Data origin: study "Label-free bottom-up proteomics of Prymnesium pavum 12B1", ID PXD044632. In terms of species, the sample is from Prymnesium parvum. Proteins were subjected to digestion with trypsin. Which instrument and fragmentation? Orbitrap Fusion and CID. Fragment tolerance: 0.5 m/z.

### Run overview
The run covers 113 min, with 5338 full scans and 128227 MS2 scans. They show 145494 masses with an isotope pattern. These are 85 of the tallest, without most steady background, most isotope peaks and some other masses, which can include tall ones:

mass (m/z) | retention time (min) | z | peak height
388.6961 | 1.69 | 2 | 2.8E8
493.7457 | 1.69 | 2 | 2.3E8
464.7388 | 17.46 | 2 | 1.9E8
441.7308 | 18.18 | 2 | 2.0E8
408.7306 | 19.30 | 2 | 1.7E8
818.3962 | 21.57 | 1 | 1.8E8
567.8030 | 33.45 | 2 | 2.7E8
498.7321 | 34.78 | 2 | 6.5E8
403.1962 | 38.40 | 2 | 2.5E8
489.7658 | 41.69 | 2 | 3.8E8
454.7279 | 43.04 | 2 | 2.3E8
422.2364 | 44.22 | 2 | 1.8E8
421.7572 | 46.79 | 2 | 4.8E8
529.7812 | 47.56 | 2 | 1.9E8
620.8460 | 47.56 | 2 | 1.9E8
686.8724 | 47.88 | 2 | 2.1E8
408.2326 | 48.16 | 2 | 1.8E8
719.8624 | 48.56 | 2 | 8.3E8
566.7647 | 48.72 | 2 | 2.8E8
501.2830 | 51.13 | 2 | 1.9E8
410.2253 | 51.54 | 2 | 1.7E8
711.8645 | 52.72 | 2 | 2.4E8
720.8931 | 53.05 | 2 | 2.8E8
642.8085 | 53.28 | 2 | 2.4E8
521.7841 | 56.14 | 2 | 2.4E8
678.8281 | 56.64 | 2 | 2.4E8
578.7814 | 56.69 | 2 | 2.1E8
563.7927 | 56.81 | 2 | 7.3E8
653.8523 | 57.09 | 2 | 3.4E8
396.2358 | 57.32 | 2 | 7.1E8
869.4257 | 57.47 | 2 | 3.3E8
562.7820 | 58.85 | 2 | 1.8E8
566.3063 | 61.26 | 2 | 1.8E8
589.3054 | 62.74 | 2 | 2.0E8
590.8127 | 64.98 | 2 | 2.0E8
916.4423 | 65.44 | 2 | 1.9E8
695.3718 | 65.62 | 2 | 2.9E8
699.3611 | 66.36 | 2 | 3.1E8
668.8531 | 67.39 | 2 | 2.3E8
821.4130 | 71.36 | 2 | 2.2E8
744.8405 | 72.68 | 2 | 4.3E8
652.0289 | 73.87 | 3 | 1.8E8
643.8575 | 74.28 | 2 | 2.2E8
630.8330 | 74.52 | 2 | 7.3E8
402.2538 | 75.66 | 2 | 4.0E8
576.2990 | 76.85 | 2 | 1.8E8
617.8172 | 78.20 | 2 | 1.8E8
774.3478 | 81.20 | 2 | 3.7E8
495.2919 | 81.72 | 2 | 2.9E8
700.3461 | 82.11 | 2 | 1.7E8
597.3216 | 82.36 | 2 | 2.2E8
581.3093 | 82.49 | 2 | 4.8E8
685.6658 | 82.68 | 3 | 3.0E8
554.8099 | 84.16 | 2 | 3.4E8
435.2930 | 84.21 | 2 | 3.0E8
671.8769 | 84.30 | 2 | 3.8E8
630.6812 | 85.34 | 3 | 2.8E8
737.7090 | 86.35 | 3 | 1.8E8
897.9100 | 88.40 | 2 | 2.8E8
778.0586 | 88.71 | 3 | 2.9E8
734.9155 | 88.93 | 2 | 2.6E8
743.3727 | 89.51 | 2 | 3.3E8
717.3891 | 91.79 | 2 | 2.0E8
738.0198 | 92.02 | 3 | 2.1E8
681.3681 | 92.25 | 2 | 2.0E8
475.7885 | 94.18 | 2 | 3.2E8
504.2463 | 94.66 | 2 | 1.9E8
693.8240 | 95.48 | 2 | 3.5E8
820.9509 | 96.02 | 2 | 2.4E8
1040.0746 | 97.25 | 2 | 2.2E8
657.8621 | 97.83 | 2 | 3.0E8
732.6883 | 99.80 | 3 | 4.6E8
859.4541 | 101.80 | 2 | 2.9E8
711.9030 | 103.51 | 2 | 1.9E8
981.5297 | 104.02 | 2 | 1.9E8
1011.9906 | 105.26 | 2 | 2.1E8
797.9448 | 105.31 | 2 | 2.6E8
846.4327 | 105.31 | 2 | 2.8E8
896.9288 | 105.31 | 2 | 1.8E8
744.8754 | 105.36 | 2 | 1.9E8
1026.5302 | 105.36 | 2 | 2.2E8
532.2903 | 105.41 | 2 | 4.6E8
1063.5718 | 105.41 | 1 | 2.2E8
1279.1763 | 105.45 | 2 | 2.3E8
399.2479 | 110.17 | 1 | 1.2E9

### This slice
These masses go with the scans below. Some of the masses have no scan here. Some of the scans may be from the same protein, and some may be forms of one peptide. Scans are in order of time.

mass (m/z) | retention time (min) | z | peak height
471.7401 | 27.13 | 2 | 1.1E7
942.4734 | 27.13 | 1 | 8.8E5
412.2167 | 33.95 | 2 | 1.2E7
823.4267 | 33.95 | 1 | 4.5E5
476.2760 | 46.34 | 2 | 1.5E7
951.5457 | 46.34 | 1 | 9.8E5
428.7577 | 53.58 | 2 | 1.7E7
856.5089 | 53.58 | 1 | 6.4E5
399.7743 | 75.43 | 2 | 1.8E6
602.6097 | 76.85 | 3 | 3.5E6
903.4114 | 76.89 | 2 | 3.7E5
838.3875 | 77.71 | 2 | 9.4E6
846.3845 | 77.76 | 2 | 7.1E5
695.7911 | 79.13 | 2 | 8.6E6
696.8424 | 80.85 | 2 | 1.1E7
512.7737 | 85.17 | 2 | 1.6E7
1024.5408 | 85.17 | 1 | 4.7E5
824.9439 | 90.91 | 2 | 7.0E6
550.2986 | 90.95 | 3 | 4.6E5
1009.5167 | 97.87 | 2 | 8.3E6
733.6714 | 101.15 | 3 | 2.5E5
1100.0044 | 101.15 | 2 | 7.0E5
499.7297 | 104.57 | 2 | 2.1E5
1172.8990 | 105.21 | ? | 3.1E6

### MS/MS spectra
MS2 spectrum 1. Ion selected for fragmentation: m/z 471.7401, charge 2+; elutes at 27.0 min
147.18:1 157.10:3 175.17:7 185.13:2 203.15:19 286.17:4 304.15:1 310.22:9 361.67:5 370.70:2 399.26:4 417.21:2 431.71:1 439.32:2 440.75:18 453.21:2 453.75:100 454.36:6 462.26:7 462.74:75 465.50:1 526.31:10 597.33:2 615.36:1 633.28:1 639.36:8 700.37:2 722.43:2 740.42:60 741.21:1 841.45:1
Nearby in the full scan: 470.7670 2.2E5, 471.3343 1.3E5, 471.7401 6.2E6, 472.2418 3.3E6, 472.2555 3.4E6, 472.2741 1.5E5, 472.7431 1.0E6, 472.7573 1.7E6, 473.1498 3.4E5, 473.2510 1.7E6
Interpreted peaks:
- 147.18: y1 +K
- 310.22: y2 +Y
- 439.32: y3 +E
- 526.31: y4 +S
- 639.36: y5 +I
- 740.42: y6 +T
- 370.70: y6++
- 203.15: b2 +TT
- 304.15: b3 +T
- 722.43: y6-H2O
- 185.13: b2-H2O
- 286.17: b3-H2O
- 399.26: b4-H2O
- 615.36: b6-H2O
- 175.17: a2
- 462.74: parent-H2O++
Peptide: TTTISEYK
Match probability: 0.99
Next best: -

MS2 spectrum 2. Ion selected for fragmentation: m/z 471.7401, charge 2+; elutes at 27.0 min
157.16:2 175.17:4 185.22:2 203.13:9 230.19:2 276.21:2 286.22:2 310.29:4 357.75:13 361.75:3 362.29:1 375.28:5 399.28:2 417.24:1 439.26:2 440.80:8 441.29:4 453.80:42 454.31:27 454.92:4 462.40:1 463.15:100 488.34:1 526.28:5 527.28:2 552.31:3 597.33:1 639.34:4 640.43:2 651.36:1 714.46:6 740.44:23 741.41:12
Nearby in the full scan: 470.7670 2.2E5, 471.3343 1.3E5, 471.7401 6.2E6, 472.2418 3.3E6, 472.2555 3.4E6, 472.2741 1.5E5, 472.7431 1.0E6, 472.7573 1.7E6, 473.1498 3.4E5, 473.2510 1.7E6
Same precursor as scan 1 and at about the same time. Shared peaks include that scan's b2, y2, y3, y4, y5 and y6.
Interpreted peaks:
- 310.29: y2 +YK
- 439.26: y3 +E
- 526.28: y4 +S
- 639.34: y5 +I
- 740.44: y6 +T
- 203.13: b2 +TT
- 417.24: b4 +TI
- 361.75: y6-H2O++
- 286.22: b3-H2O
- 399.28: b4-H2O
- 175.17: a2
- 463.15: parent-H2O++
- 527.28: y4 isotope
- 640.43: y5 isotope
- 741.41: y6 isotope
Peptide: TTTISEYK
Match probability: 0.99
Next best: -

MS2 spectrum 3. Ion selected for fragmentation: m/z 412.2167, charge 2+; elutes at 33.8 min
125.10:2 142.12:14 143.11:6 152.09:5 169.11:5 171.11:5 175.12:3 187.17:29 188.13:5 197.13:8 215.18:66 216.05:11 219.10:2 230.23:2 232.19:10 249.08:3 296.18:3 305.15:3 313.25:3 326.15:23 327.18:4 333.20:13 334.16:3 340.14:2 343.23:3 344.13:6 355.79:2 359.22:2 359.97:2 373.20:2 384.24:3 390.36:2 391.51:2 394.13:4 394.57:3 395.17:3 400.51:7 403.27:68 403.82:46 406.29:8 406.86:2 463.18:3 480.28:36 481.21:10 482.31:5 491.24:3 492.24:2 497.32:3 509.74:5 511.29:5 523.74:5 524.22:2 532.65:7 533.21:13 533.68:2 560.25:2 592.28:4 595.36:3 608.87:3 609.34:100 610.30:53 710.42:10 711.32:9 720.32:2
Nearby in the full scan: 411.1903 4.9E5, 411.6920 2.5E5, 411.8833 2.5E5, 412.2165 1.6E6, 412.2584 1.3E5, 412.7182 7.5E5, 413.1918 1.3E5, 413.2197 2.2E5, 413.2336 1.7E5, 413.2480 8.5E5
Interpreted peaks:
- 175.12: y1 +R
- 232.19: y2 +G
- 333.20: y3 +T
- 480.28: y4 +F
- 609.34: y5 +E
- 710.42: y6 +T
- 215.18: b2 +LT
- 344.13: b3 +E
- 491.24: b4 +F
- 197.13: b2-H2O
- 326.15: b3-H2O
- 187.17: a2
- 403.27: parent-H2O++
- 481.21: y4 isotope
- 610.30: y5 isotope
Peptide: LTEFTGR
Match probability: 0.99
Next best: -

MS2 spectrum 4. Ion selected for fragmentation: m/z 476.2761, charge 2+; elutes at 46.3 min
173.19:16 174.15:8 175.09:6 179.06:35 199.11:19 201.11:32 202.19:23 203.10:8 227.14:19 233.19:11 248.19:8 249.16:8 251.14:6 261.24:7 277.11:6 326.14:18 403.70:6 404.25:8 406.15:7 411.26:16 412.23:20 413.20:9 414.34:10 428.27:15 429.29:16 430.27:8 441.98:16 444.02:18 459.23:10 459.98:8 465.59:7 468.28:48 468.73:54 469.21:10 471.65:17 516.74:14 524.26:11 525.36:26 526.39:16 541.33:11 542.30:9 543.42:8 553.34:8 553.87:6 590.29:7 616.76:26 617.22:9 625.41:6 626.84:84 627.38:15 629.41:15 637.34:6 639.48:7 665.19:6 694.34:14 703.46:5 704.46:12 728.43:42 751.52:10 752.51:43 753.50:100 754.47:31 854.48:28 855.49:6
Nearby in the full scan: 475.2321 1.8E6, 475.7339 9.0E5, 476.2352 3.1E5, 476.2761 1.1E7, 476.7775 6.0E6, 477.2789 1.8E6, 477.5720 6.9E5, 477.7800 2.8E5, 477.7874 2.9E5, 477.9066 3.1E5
Interpreted peaks:
- 248.19: y2 +TK
- 411.26: y3 +Y
- 524.26: y4 +I
- 637.34: y5 +L
- 751.52: y6 +N
- 201.11: b2 +VT
- 428.27: b4 +NL
- 541.33: b5 +I
- 704.46: b6 +Y
- 173.19: a2
Peptide: VTNLIYTK
Match probability: 0.90
Next best: -

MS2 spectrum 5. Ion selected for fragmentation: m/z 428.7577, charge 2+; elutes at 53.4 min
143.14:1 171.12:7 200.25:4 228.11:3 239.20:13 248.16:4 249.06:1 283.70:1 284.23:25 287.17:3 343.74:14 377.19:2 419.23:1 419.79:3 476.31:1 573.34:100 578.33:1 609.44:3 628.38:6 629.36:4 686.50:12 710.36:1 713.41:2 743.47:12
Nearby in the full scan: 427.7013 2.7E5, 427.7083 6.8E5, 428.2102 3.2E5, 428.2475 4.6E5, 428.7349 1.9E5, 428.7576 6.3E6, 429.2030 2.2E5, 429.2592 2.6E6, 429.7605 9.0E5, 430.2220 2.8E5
Interpreted peaks:
- 248.16: y2 +TK
- 377.19: y3 +E
- 573.34: y5 +PV
- 287.17: y5++
- 686.50: y6 +L
- 343.74: y6++
- 743.47: y7 +G
- 171.12: b2 +LG
- 284.23: b3 +L
- 609.44: b6 +PVE
- 143.14: a2
- 419.79: parent-H2O++
Peptide: LGLPVETK
Match probability: 0.99
Next best: -

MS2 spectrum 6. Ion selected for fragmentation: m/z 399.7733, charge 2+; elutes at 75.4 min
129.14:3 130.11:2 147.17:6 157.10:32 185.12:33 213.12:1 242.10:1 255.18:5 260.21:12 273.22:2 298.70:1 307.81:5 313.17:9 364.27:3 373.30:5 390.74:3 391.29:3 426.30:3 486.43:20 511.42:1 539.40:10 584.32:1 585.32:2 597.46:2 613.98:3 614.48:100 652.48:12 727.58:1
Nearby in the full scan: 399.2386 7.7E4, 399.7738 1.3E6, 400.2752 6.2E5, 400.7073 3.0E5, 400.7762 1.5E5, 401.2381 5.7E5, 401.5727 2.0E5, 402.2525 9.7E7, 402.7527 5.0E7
Interpreted peaks:
- 147.17: y1 +K
- 260.21: y2 +I
- 373.30: y3 +I
- 486.43: y4 +I
- 614.48: y5 +Q
- 307.81: y5++
- 364.27: y6++ +I
- 185.12: b2 +AI
- 313.17: b3 +Q
- 426.30: b4 +I
- 539.40: b5 +I
- 652.48: b6 +I
- 129.14: y1-H2O
- 597.46: y5-NH3
- 157.10: a2
- 390.74: parent-H2O++
Peptide: AIQIIIK
Match probability: 0.60
Next best: ALQLLLK (0.35)
The sequence fits with Ile and with Leu.

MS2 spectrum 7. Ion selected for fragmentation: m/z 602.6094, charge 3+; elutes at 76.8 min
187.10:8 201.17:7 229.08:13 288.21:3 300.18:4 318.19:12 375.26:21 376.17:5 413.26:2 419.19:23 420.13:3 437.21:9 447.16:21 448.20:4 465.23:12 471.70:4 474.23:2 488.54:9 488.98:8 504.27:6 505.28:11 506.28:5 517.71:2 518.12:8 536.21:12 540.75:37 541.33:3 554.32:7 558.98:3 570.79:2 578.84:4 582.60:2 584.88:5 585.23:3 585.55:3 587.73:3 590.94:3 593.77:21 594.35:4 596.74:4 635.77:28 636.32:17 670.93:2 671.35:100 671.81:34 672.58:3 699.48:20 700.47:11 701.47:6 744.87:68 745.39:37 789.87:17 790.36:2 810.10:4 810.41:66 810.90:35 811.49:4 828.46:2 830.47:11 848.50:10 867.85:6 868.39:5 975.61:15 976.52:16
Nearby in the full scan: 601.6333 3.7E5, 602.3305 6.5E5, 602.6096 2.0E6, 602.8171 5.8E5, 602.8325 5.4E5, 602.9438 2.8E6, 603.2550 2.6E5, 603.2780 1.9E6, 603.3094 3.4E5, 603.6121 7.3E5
Interpreted peaks:
- 554.32: y10++
- 635.77: y11++ +Y
- 671.35: y12++ +A
- 744.87: y13++ +F
- 810.41: y14++ +M
- 540.75: y14+++
- 187.10: b2 +AD
- 318.19: b3 +M
- 536.21: b5 +FA
- 699.48: b6 +Y
- 830.47: b15++
- 975.61: y9-NH3
- 300.18: b3-H2O
- 447.16: b4-H2O
- 437.21: a4
- 465.23: b4 or b8++
- 448.20: b4-H2O isotope
- 700.47: b6 isotope
Peptide: ADMFAYDDSIDKTVSK
Match probability: 0.99
Next best: -

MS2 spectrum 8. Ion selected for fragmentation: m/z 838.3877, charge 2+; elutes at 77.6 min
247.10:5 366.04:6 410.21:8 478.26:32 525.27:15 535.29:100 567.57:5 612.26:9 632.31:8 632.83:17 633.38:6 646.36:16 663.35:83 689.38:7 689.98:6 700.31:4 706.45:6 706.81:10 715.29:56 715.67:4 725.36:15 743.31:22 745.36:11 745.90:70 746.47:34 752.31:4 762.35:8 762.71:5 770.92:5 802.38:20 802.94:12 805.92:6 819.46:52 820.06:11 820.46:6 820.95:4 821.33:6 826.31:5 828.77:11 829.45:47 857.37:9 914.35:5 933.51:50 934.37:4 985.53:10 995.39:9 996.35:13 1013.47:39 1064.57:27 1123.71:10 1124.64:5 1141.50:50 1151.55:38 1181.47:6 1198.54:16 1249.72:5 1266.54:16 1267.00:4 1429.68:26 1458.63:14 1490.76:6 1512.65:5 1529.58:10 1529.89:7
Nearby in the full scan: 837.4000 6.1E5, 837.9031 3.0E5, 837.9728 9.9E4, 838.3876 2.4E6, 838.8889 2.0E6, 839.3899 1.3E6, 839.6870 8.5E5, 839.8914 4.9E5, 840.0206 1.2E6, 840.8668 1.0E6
Interpreted peaks:
- 478.26: y4
- 535.29: y5 +G
- 663.35: y6 +Q
- 762.35: y7 +V
- 819.46: y8 +G
- 933.51: y9 +N
- 1064.57: y10 +M
- 1151.55: y11 +S
- 1266.54: y12 +D
- 1429.68: y13 +Y
- 247.10: b2 +FV
- 410.21: b3 +Y
- 525.27: b4 +D
- 612.26: b5 +S
- 743.31: b6 +M
- 857.37: b7 +N
- 914.35: b8 +G
- 1013.47: b9 +V
- 1141.50: b10 +Q
- 1198.54: b11 +G
- 1458.63: b13 +PY
- 1529.58: b14 +A
- 646.36: y6-NH3
- 745.36: y7-NH3
- 802.38: y8-NH3
- 706.45: y13-H2O++
- 725.36: b6-H2O
- 995.39: b9-H2O
- 996.35: b9-NH3
- 1181.47: b11-NH3
- 1512.65: b14-NH3
- 715.29: y13++ or a6
- 829.45: parent-H2O++
- 934.37: y9 isotope
Peptide: FVYDSMNGVQGPYAK
Match probability: 0.99
Next best: -

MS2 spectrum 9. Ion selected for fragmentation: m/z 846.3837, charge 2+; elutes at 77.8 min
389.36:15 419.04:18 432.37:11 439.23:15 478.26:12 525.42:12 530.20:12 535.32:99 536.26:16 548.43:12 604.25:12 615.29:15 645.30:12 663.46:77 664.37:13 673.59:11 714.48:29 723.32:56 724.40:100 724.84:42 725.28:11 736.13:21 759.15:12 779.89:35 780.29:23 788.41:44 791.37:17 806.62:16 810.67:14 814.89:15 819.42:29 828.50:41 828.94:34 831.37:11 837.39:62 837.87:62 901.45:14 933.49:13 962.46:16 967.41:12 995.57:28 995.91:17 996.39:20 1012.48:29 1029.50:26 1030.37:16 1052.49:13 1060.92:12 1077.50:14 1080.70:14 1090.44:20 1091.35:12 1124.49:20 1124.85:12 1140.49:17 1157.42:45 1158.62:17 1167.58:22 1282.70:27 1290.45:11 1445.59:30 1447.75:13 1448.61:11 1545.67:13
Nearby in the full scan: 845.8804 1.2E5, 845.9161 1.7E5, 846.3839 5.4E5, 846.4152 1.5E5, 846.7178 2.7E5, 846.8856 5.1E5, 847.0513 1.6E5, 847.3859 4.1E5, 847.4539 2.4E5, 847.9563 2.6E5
Relative to scan 8, this peptide measures about 15.99 Da heavier. The peaks in common include that scan's b4, y4, y5, y6, y8 and y9. Shifted by that mass: that scan's b6 to 759.15, b9 to 1029.50, b10 to 1157.42, b14 to 1545.67, y10 to 1080.70.
Interpreted peaks:
- 478.26: y4
- 535.32: y5 +G
- 663.46: y6 +Q
- 819.42: y8 +GV
- 933.49: y9 +N
- 1080.70: y10 +M[Oxidation]
- 1167.58: y11 +S
- 1282.70: y12 +D
- 1445.59: y13 +Y
- 723.32: y13++
- 525.42: b4
- 759.15: b6 +SM[Oxidation]
- 1029.50: b9 +NGV
- 1157.42: b10 +Q
- 1545.67: b14
- 645.30: y6-H2O
- 1012.48: b9-NH3
- 1140.49: b10-NH3
- 837.39: parent-H2O++
- 536.26: y5 isotope
- 664.37: y6 isotope
- 1030.37: b9 isotope
Peptide: FVYDSM[Oxidation]NGVQGPYAK
Match probability: 0.99
Next best: -

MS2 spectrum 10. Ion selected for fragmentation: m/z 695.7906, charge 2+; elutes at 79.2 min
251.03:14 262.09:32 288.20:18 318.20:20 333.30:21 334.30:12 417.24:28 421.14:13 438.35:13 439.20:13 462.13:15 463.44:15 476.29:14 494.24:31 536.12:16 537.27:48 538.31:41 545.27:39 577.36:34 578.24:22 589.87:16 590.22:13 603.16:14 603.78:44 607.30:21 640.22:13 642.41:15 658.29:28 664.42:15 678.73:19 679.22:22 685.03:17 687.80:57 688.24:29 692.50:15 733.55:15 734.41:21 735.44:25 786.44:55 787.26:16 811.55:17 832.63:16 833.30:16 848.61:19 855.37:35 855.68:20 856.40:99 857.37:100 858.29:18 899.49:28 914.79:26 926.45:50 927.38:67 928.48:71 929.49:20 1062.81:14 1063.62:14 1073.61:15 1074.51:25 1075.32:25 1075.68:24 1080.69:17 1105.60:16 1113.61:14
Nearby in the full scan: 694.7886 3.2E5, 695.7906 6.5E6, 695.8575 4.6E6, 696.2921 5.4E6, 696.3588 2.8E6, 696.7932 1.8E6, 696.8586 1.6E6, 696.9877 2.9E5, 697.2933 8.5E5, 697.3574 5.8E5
Against scan 7, the neutral mass is about 415.24 Da lighter. The peaks in common include that scan's b3 and b5. Moved by the same mass, divided by the ion's charge: scan 7's y13++ to 537.27 (y9++ here).
Interpreted peaks:
- 262.09: y2 +DK
- 462.13: y4 +SI
- 577.36: y5 +D
- 692.50: y6 +D
- 855.37: y7 +Y
- 926.45: y8 +A
- 1073.61: y9 +F
- 537.27: y9++
- 318.20: b3 +ADM
- 536.12: b5 +FA
Peptide: ADMFAYDDSIDK
Match probability: 0.90
Next best: -

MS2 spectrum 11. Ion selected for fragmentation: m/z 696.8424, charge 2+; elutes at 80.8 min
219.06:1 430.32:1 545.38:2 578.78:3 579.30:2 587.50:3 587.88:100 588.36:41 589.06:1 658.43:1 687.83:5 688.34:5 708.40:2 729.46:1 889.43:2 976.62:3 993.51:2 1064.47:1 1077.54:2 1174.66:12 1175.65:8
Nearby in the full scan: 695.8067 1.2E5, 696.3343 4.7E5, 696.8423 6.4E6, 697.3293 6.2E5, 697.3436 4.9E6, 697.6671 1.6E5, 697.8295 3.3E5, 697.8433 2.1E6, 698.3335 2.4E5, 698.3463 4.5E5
Interpreted peaks:
- 430.32: y4
- 545.38: y5 +D
- 976.62: y9
- 1174.66: y11 +PT
- 587.88: y11++
- 219.06: b2 +SM
- 578.78: y11-H2O++
- 687.83: parent-H2O++
Peptide: SMPTSC[Carbamidomethyl]ALDLVAK
Match probability: 0.99
Next best: -

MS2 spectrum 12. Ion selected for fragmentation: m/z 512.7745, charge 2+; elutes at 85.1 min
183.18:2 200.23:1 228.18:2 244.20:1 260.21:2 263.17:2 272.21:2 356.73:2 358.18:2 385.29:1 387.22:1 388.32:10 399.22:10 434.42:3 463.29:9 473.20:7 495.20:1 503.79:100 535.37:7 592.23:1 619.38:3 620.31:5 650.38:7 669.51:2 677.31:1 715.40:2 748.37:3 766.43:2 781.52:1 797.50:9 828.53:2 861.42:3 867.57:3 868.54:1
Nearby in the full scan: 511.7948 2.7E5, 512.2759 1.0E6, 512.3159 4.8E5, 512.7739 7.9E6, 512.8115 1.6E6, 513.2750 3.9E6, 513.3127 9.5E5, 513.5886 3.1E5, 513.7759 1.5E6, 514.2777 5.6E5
Interpreted peaks:
- 260.21: y2 +IK
- 388.32: y4 +GA
- 535.37: y5 +F
- 650.38: y6 +D
- 797.50: y7 +F
- 399.22: y7++
- 358.18: b3-NH3
- 473.20: b4-NH3
- 619.38: b5-H2O
- 620.31: b5-NH3
- 748.37: b7-NH3
- 861.42: b8-NH3
- 503.79: parent-H2O++
Peptide: QVFDFGAIK
Match probability: 0.99
Next best: -

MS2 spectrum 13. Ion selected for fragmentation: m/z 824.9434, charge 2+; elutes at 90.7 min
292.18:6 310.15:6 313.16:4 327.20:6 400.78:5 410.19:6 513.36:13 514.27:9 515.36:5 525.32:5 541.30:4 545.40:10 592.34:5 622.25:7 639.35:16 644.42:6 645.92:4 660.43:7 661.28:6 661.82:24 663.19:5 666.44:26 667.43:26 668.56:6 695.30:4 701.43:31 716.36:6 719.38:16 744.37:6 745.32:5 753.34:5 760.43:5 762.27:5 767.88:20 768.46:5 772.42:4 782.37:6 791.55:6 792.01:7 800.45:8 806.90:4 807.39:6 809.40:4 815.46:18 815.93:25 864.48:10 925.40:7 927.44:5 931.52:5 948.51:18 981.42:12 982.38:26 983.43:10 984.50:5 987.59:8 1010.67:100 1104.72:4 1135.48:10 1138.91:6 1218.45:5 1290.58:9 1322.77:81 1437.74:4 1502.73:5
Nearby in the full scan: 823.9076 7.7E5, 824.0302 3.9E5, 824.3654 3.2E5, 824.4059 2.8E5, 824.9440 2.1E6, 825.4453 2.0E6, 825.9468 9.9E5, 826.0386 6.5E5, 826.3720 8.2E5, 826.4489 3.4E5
Interpreted peaks:
- 545.40: y5
- 644.42: y6 +V
- 701.43: y7 +G
- 800.45: y8 +V
- 400.78: y8++
- 1010.67: y10 +PL
- 1322.77: y13 +PSQ
- 661.82: y13++
- 1437.74: y14 +D
- 767.88: y15++ +P
- 327.20: b3 +NPD
- 639.35: b6 +PSQ
- 948.51: b9 +PLV
- 1104.72: b11 +GV
- 1290.58: b13 +AD
- 1502.73: b15 +IV
- 310.15: b3-NH3
- 622.25: b6-NH3
- 931.52: b9-NH3
- 987.59: b10-H2O
- 719.38: b7-NH3 or y14++
- 815.93: parent-H2O++
Peptide: NPDPSQPLVGVADIVK
Match probability: 0.99
Next best: -

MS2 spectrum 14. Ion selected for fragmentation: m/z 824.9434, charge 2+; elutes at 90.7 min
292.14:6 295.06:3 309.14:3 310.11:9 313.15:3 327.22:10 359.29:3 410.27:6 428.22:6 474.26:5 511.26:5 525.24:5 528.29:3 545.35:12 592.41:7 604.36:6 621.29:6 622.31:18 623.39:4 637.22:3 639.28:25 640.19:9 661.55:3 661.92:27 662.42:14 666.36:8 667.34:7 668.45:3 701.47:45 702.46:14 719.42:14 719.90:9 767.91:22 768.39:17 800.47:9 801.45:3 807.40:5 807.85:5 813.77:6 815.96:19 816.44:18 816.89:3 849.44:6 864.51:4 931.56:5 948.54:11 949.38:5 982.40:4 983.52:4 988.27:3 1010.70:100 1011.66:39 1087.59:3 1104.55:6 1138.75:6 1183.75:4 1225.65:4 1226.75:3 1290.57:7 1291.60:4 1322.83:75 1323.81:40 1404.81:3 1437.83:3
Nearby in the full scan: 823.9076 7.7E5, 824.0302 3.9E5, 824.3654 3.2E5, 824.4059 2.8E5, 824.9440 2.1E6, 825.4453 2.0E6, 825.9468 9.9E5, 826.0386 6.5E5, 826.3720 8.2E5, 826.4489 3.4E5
Same precursor as scan 13 and at about the same time. Shared peaks include scan 13's y5, y7, y8, y10, y13, y13++, y14 and y15++.
Interpreted peaks:
- 359.29: y3 +IVK
- 474.26: y4 +D
- 545.35: y5 +A
- 701.47: y7 +GV
- 800.47: y8 +V
- 1010.70: y10 +PL
- 1138.75: y11 +Q
- 1322.83: y13 +PS
- 661.92: y13++
- 1437.83: y14 +D
- 719.90: y14++
- 767.91: y15++ +P
- 327.22: b3 +NPD
- 511.26: b5 +PS
- 639.28: b6 +Q
- 849.44: b8 +PL
- 948.54: b9 +V
- 1104.55: b11 +GV
- 1290.57: b13 +AD
- 528.29: y5-NH3
- 309.14: b3-H2O
- 310.11: b3-NH3
- 621.29: b6-H2O
- 622.31: b6-NH3
- 931.56: b9-NH3
- 1087.59: b11-NH3
- 815.96: parent-H2O++
- 623.39: b6-NH3 isotope
- 640.19: b6 isotope
- 702.46: y7 isotope
- 801.45: y8 isotope
- 949.38: b9 isotope
- 1011.66: y10 isotope
- 1291.60: b13 isotope
- 1323.81: y13 isotope
Peptide: NPDPSQPLVGVADIVK
Match probability: 0.99
Next best: -

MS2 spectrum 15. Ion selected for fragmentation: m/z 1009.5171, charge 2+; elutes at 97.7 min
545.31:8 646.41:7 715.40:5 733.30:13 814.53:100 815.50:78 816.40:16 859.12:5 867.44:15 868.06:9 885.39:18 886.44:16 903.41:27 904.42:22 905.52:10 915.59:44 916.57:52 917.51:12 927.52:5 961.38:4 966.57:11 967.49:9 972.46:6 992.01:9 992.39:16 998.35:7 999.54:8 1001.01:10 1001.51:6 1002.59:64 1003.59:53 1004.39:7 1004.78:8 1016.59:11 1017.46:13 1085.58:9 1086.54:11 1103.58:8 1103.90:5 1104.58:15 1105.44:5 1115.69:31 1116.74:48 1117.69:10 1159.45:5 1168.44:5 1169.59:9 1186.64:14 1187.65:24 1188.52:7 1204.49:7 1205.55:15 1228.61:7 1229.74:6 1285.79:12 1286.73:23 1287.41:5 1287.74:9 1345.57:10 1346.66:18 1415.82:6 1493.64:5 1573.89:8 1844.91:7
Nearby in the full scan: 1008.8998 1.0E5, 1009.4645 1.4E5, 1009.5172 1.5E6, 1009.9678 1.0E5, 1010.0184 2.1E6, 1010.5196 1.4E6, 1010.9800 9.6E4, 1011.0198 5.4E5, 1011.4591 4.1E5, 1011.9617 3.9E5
Interpreted peaks:
- 545.31: y5
- 646.41: y6 +T
- 814.53: y8 +PA
- 915.59: y9 +T
- 1002.59: y10 +S
- 1115.69: y11 +L
- 1228.61: y12 +L
- 1285.79: y13 +G
- 867.44: y17++
- 733.30: b6
- 903.41: b8 +GL
- 1016.59: b9 +L
- 1103.58: b10 +S
- 1204.49: b11 +T
- 715.40: b6-H2O
- 885.39: b8-H2O
- 999.54: b9-NH3
- 1085.58: b10-H2O
- 1186.64: b11-H2O
- 1229.74: y12 isotope
Peptide: VWC[Carbamidomethyl]GTEGLLSTPATSAVIR
Match probability: 0.99
Next best: -

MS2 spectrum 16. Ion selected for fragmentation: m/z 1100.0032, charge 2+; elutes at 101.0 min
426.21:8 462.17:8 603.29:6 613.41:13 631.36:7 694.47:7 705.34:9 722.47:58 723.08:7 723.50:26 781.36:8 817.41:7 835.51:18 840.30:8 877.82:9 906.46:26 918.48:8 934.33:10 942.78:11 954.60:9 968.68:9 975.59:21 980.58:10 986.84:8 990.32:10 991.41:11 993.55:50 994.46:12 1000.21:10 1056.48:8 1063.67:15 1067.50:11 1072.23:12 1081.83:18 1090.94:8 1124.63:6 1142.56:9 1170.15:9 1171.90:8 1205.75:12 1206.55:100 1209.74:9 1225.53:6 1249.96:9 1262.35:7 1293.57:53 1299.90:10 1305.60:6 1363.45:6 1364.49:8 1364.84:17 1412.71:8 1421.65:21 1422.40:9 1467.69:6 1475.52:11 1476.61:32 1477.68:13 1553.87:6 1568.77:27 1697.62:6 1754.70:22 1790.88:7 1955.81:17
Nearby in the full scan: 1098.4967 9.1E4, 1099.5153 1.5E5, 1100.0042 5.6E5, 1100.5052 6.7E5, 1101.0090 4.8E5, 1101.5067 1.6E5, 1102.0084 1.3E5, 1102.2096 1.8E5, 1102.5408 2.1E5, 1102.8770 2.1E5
Interpreted peaks:
- 994.46: y8
- 1206.55: y10 +PD
- 1293.57: y11 +S
- 1364.49: y12 +A
- 1421.65: y13 +G
- 1568.77: y14 +F
- 1697.62: y15 +E
- 1754.70: y16 +G
- 877.82: y16++
- 934.33: y17++ +I
- 631.36: b6
- 835.51: b8 +FG
- 906.46: b9 +A
- 993.55: b10 +S
- 1205.75: b12 +PD
- 1955.81: b18
- 840.30: y15-H2O++
- 613.41: b6-H2O
- 817.41: b8-H2O
- 975.59: b10-H2O
- 603.29: a6
- 1090.94: parent-H2O++
Peptide: ALFIGEFGASPDSLM[Oxidation]NC[Carbamidomethyl]EPK
Match probability: 0.99
Next best: -

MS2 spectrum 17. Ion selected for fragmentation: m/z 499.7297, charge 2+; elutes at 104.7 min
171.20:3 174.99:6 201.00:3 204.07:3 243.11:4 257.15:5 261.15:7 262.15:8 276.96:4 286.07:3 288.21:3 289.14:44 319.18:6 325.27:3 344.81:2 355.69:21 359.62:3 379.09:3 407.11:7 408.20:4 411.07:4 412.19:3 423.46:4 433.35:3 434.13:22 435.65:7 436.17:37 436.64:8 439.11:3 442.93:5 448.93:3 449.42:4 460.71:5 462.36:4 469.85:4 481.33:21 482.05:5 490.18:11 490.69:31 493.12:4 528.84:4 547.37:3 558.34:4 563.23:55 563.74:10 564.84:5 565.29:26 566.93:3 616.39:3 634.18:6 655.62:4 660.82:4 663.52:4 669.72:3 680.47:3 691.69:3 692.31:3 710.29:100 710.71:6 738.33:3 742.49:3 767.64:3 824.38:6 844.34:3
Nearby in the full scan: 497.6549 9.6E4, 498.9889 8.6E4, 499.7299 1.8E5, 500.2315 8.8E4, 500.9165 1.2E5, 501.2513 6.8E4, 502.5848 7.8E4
Interpreted peaks:
- 262.15: y2 +SR
- 319.18: y3 +G
- 434.13: y4 +D
- 563.23: y5 +E
- 710.29: y6 +F
- 355.69: y6++
- 289.14: b2 +[Formyl]-FI
- 436.17: b3 +F
- 565.29: b4 +E
- 824.38: b7 +DGS
- 692.31: y6-H2O
- 261.15: a2
- 490.69: parent-H2O++
Peptide: [Formyl]-FIFEDGSR
Match probability: 0.90
Next best: -

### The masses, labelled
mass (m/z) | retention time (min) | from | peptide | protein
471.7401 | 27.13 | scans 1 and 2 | TTTISEYK | phosphoglucomutase (alpha-D-glucose-1,6-bisphosphate-dependent) (A0AB34J0L0)
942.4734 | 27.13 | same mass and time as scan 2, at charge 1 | TTTISEYK | phosphoglucomutase (alpha-D-glucose-1,6-bisphosphate-dependent) (A0AB34J0L0)
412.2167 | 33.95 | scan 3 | LTEFTGR | phosphoglucomutase (alpha-D-glucose-1,6-bisphosphate-dependent) (A0AB34J0L0)
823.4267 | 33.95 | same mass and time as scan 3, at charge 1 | LTEFTGR | phosphoglucomutase (alpha-D-glucose-1,6-bisphosphate-dependent) (A0AB34J0L0)
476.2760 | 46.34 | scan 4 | VTNLIYTK | phosphoglucomutase (alpha-D-glucose-1,6-bisphosphate-dependent) (A0AB34J0L0)
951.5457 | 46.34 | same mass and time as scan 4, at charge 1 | VTNLIYTK | phosphoglucomutase (alpha-D-glucose-1,6-bisphosphate-dependent) (A0AB34J0L0)
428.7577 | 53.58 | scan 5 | LGLPVETK | phosphoglucomutase (alpha-D-glucose-1,6-bisphosphate-dependent) (A0AB34J0L0)
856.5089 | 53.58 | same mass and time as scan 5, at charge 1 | LGLPVETK | phosphoglucomutase (alpha-D-glucose-1,6-bisphosphate-dependent) (A0AB34J0L0)
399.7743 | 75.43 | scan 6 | AIQIIIK (I or L uncertain) | phosphoglucomutase (alpha-D-glucose-1,6-bisphosphate-dependent) (A0AB34J0L0)
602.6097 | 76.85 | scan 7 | ADMFAYDDSIDKTVSK | phosphoglucomutase (alpha-D-glucose-1,6-bisphosphate-dependent) (A0AB34J0L0)
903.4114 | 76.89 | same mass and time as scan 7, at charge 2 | ADMFAYDDSIDKTVSK | phosphoglucomutase (alpha-D-glucose-1,6-bisphosphate-dependent) (A0AB34J0L0)
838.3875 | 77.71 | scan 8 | FVYDSMNGVQGPYAK | phosphoglucomutase (alpha-D-glucose-1,6-bisphosphate-dependent) (A0AB34J0L0)
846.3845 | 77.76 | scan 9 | FVYDSM[Oxidation]NGVQGPYAK | phosphoglucomutase (alpha-D-glucose-1,6-bisphosphate-dependent) (A0AB34J0L0)
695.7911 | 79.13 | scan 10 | ADMFAYDDSIDK | phosphoglucomutase (alpha-D-glucose-1,6-bisphosphate-dependent) (A0AB34J0L0)
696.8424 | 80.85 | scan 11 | SMPTSC[Carbamidomethyl]ALDLVAK | phosphoglucomutase (alpha-D-glucose-1,6-bisphosphate-dependent) (A0AB34J0L0)
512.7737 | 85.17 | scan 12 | QVFDFGAIK | phosphoglucomutase (alpha-D-glucose-1,6-bisphosphate-dependent) (A0AB34J0L0)
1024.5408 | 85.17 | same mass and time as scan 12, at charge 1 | QVFDFGAIK | phosphoglucomutase (alpha-D-glucose-1,6-bisphosphate-dependent) (A0AB34J0L0)
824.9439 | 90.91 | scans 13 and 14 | NPDPSQPLVGVADIVK | phosphoglucomutase (alpha-D-glucose-1,6-bisphosphate-dependent) (A0AB34J0L0)
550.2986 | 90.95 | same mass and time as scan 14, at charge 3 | NPDPSQPLVGVADIVK | phosphoglucomutase (alpha-D-glucose-1,6-bisphosphate-dependent) (A0AB34J0L0)
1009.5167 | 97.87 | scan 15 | VWC[Carbamidomethyl]GTEGLLSTPATSAVIR | phosphoglucomutase (alpha-D-glucose-1,6-bisphosphate-dependent) (A0AB34J0L0)
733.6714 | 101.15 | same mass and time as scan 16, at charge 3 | ALFIGEFGASPDSLM[Oxidation]NC[Carbamidomethyl]EPK | phosphoglucomutase (alpha-D-glucose-1,6-bisphosphate-dependent) (A0AB34J0L0)
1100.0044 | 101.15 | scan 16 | ALFIGEFGASPDSLM[Oxidation]NC[Carbamidomethyl]EPK | phosphoglucomutase (alpha-D-glucose-1,6-bisphosphate-dependent) (A0AB34J0L0)
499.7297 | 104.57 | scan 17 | [Formyl]-FIFEDGSR | phosphoglucomutase (alpha-D-glucose-1,6-bisphosphate-dependent) (A0AB34J0L0)
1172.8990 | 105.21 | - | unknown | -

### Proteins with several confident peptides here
- Scans 1, 2, 3, 4, 5, 6, 7, 8, 9, 10, 11, 12, 13, 14, 15, 16 and 17: 14 peptides of phosphoglucomutase (alpha-D-glucose-1,6-bisphosphate-dependent) (AB1Y20_004914, A0AB34J0L0). These scans cover residues 82-88, 98-116, 162-177, 219-227, 237-271, 304-311, 366-378, 448-463, 514-529, 535-542 and 592-598 of its 605 residues.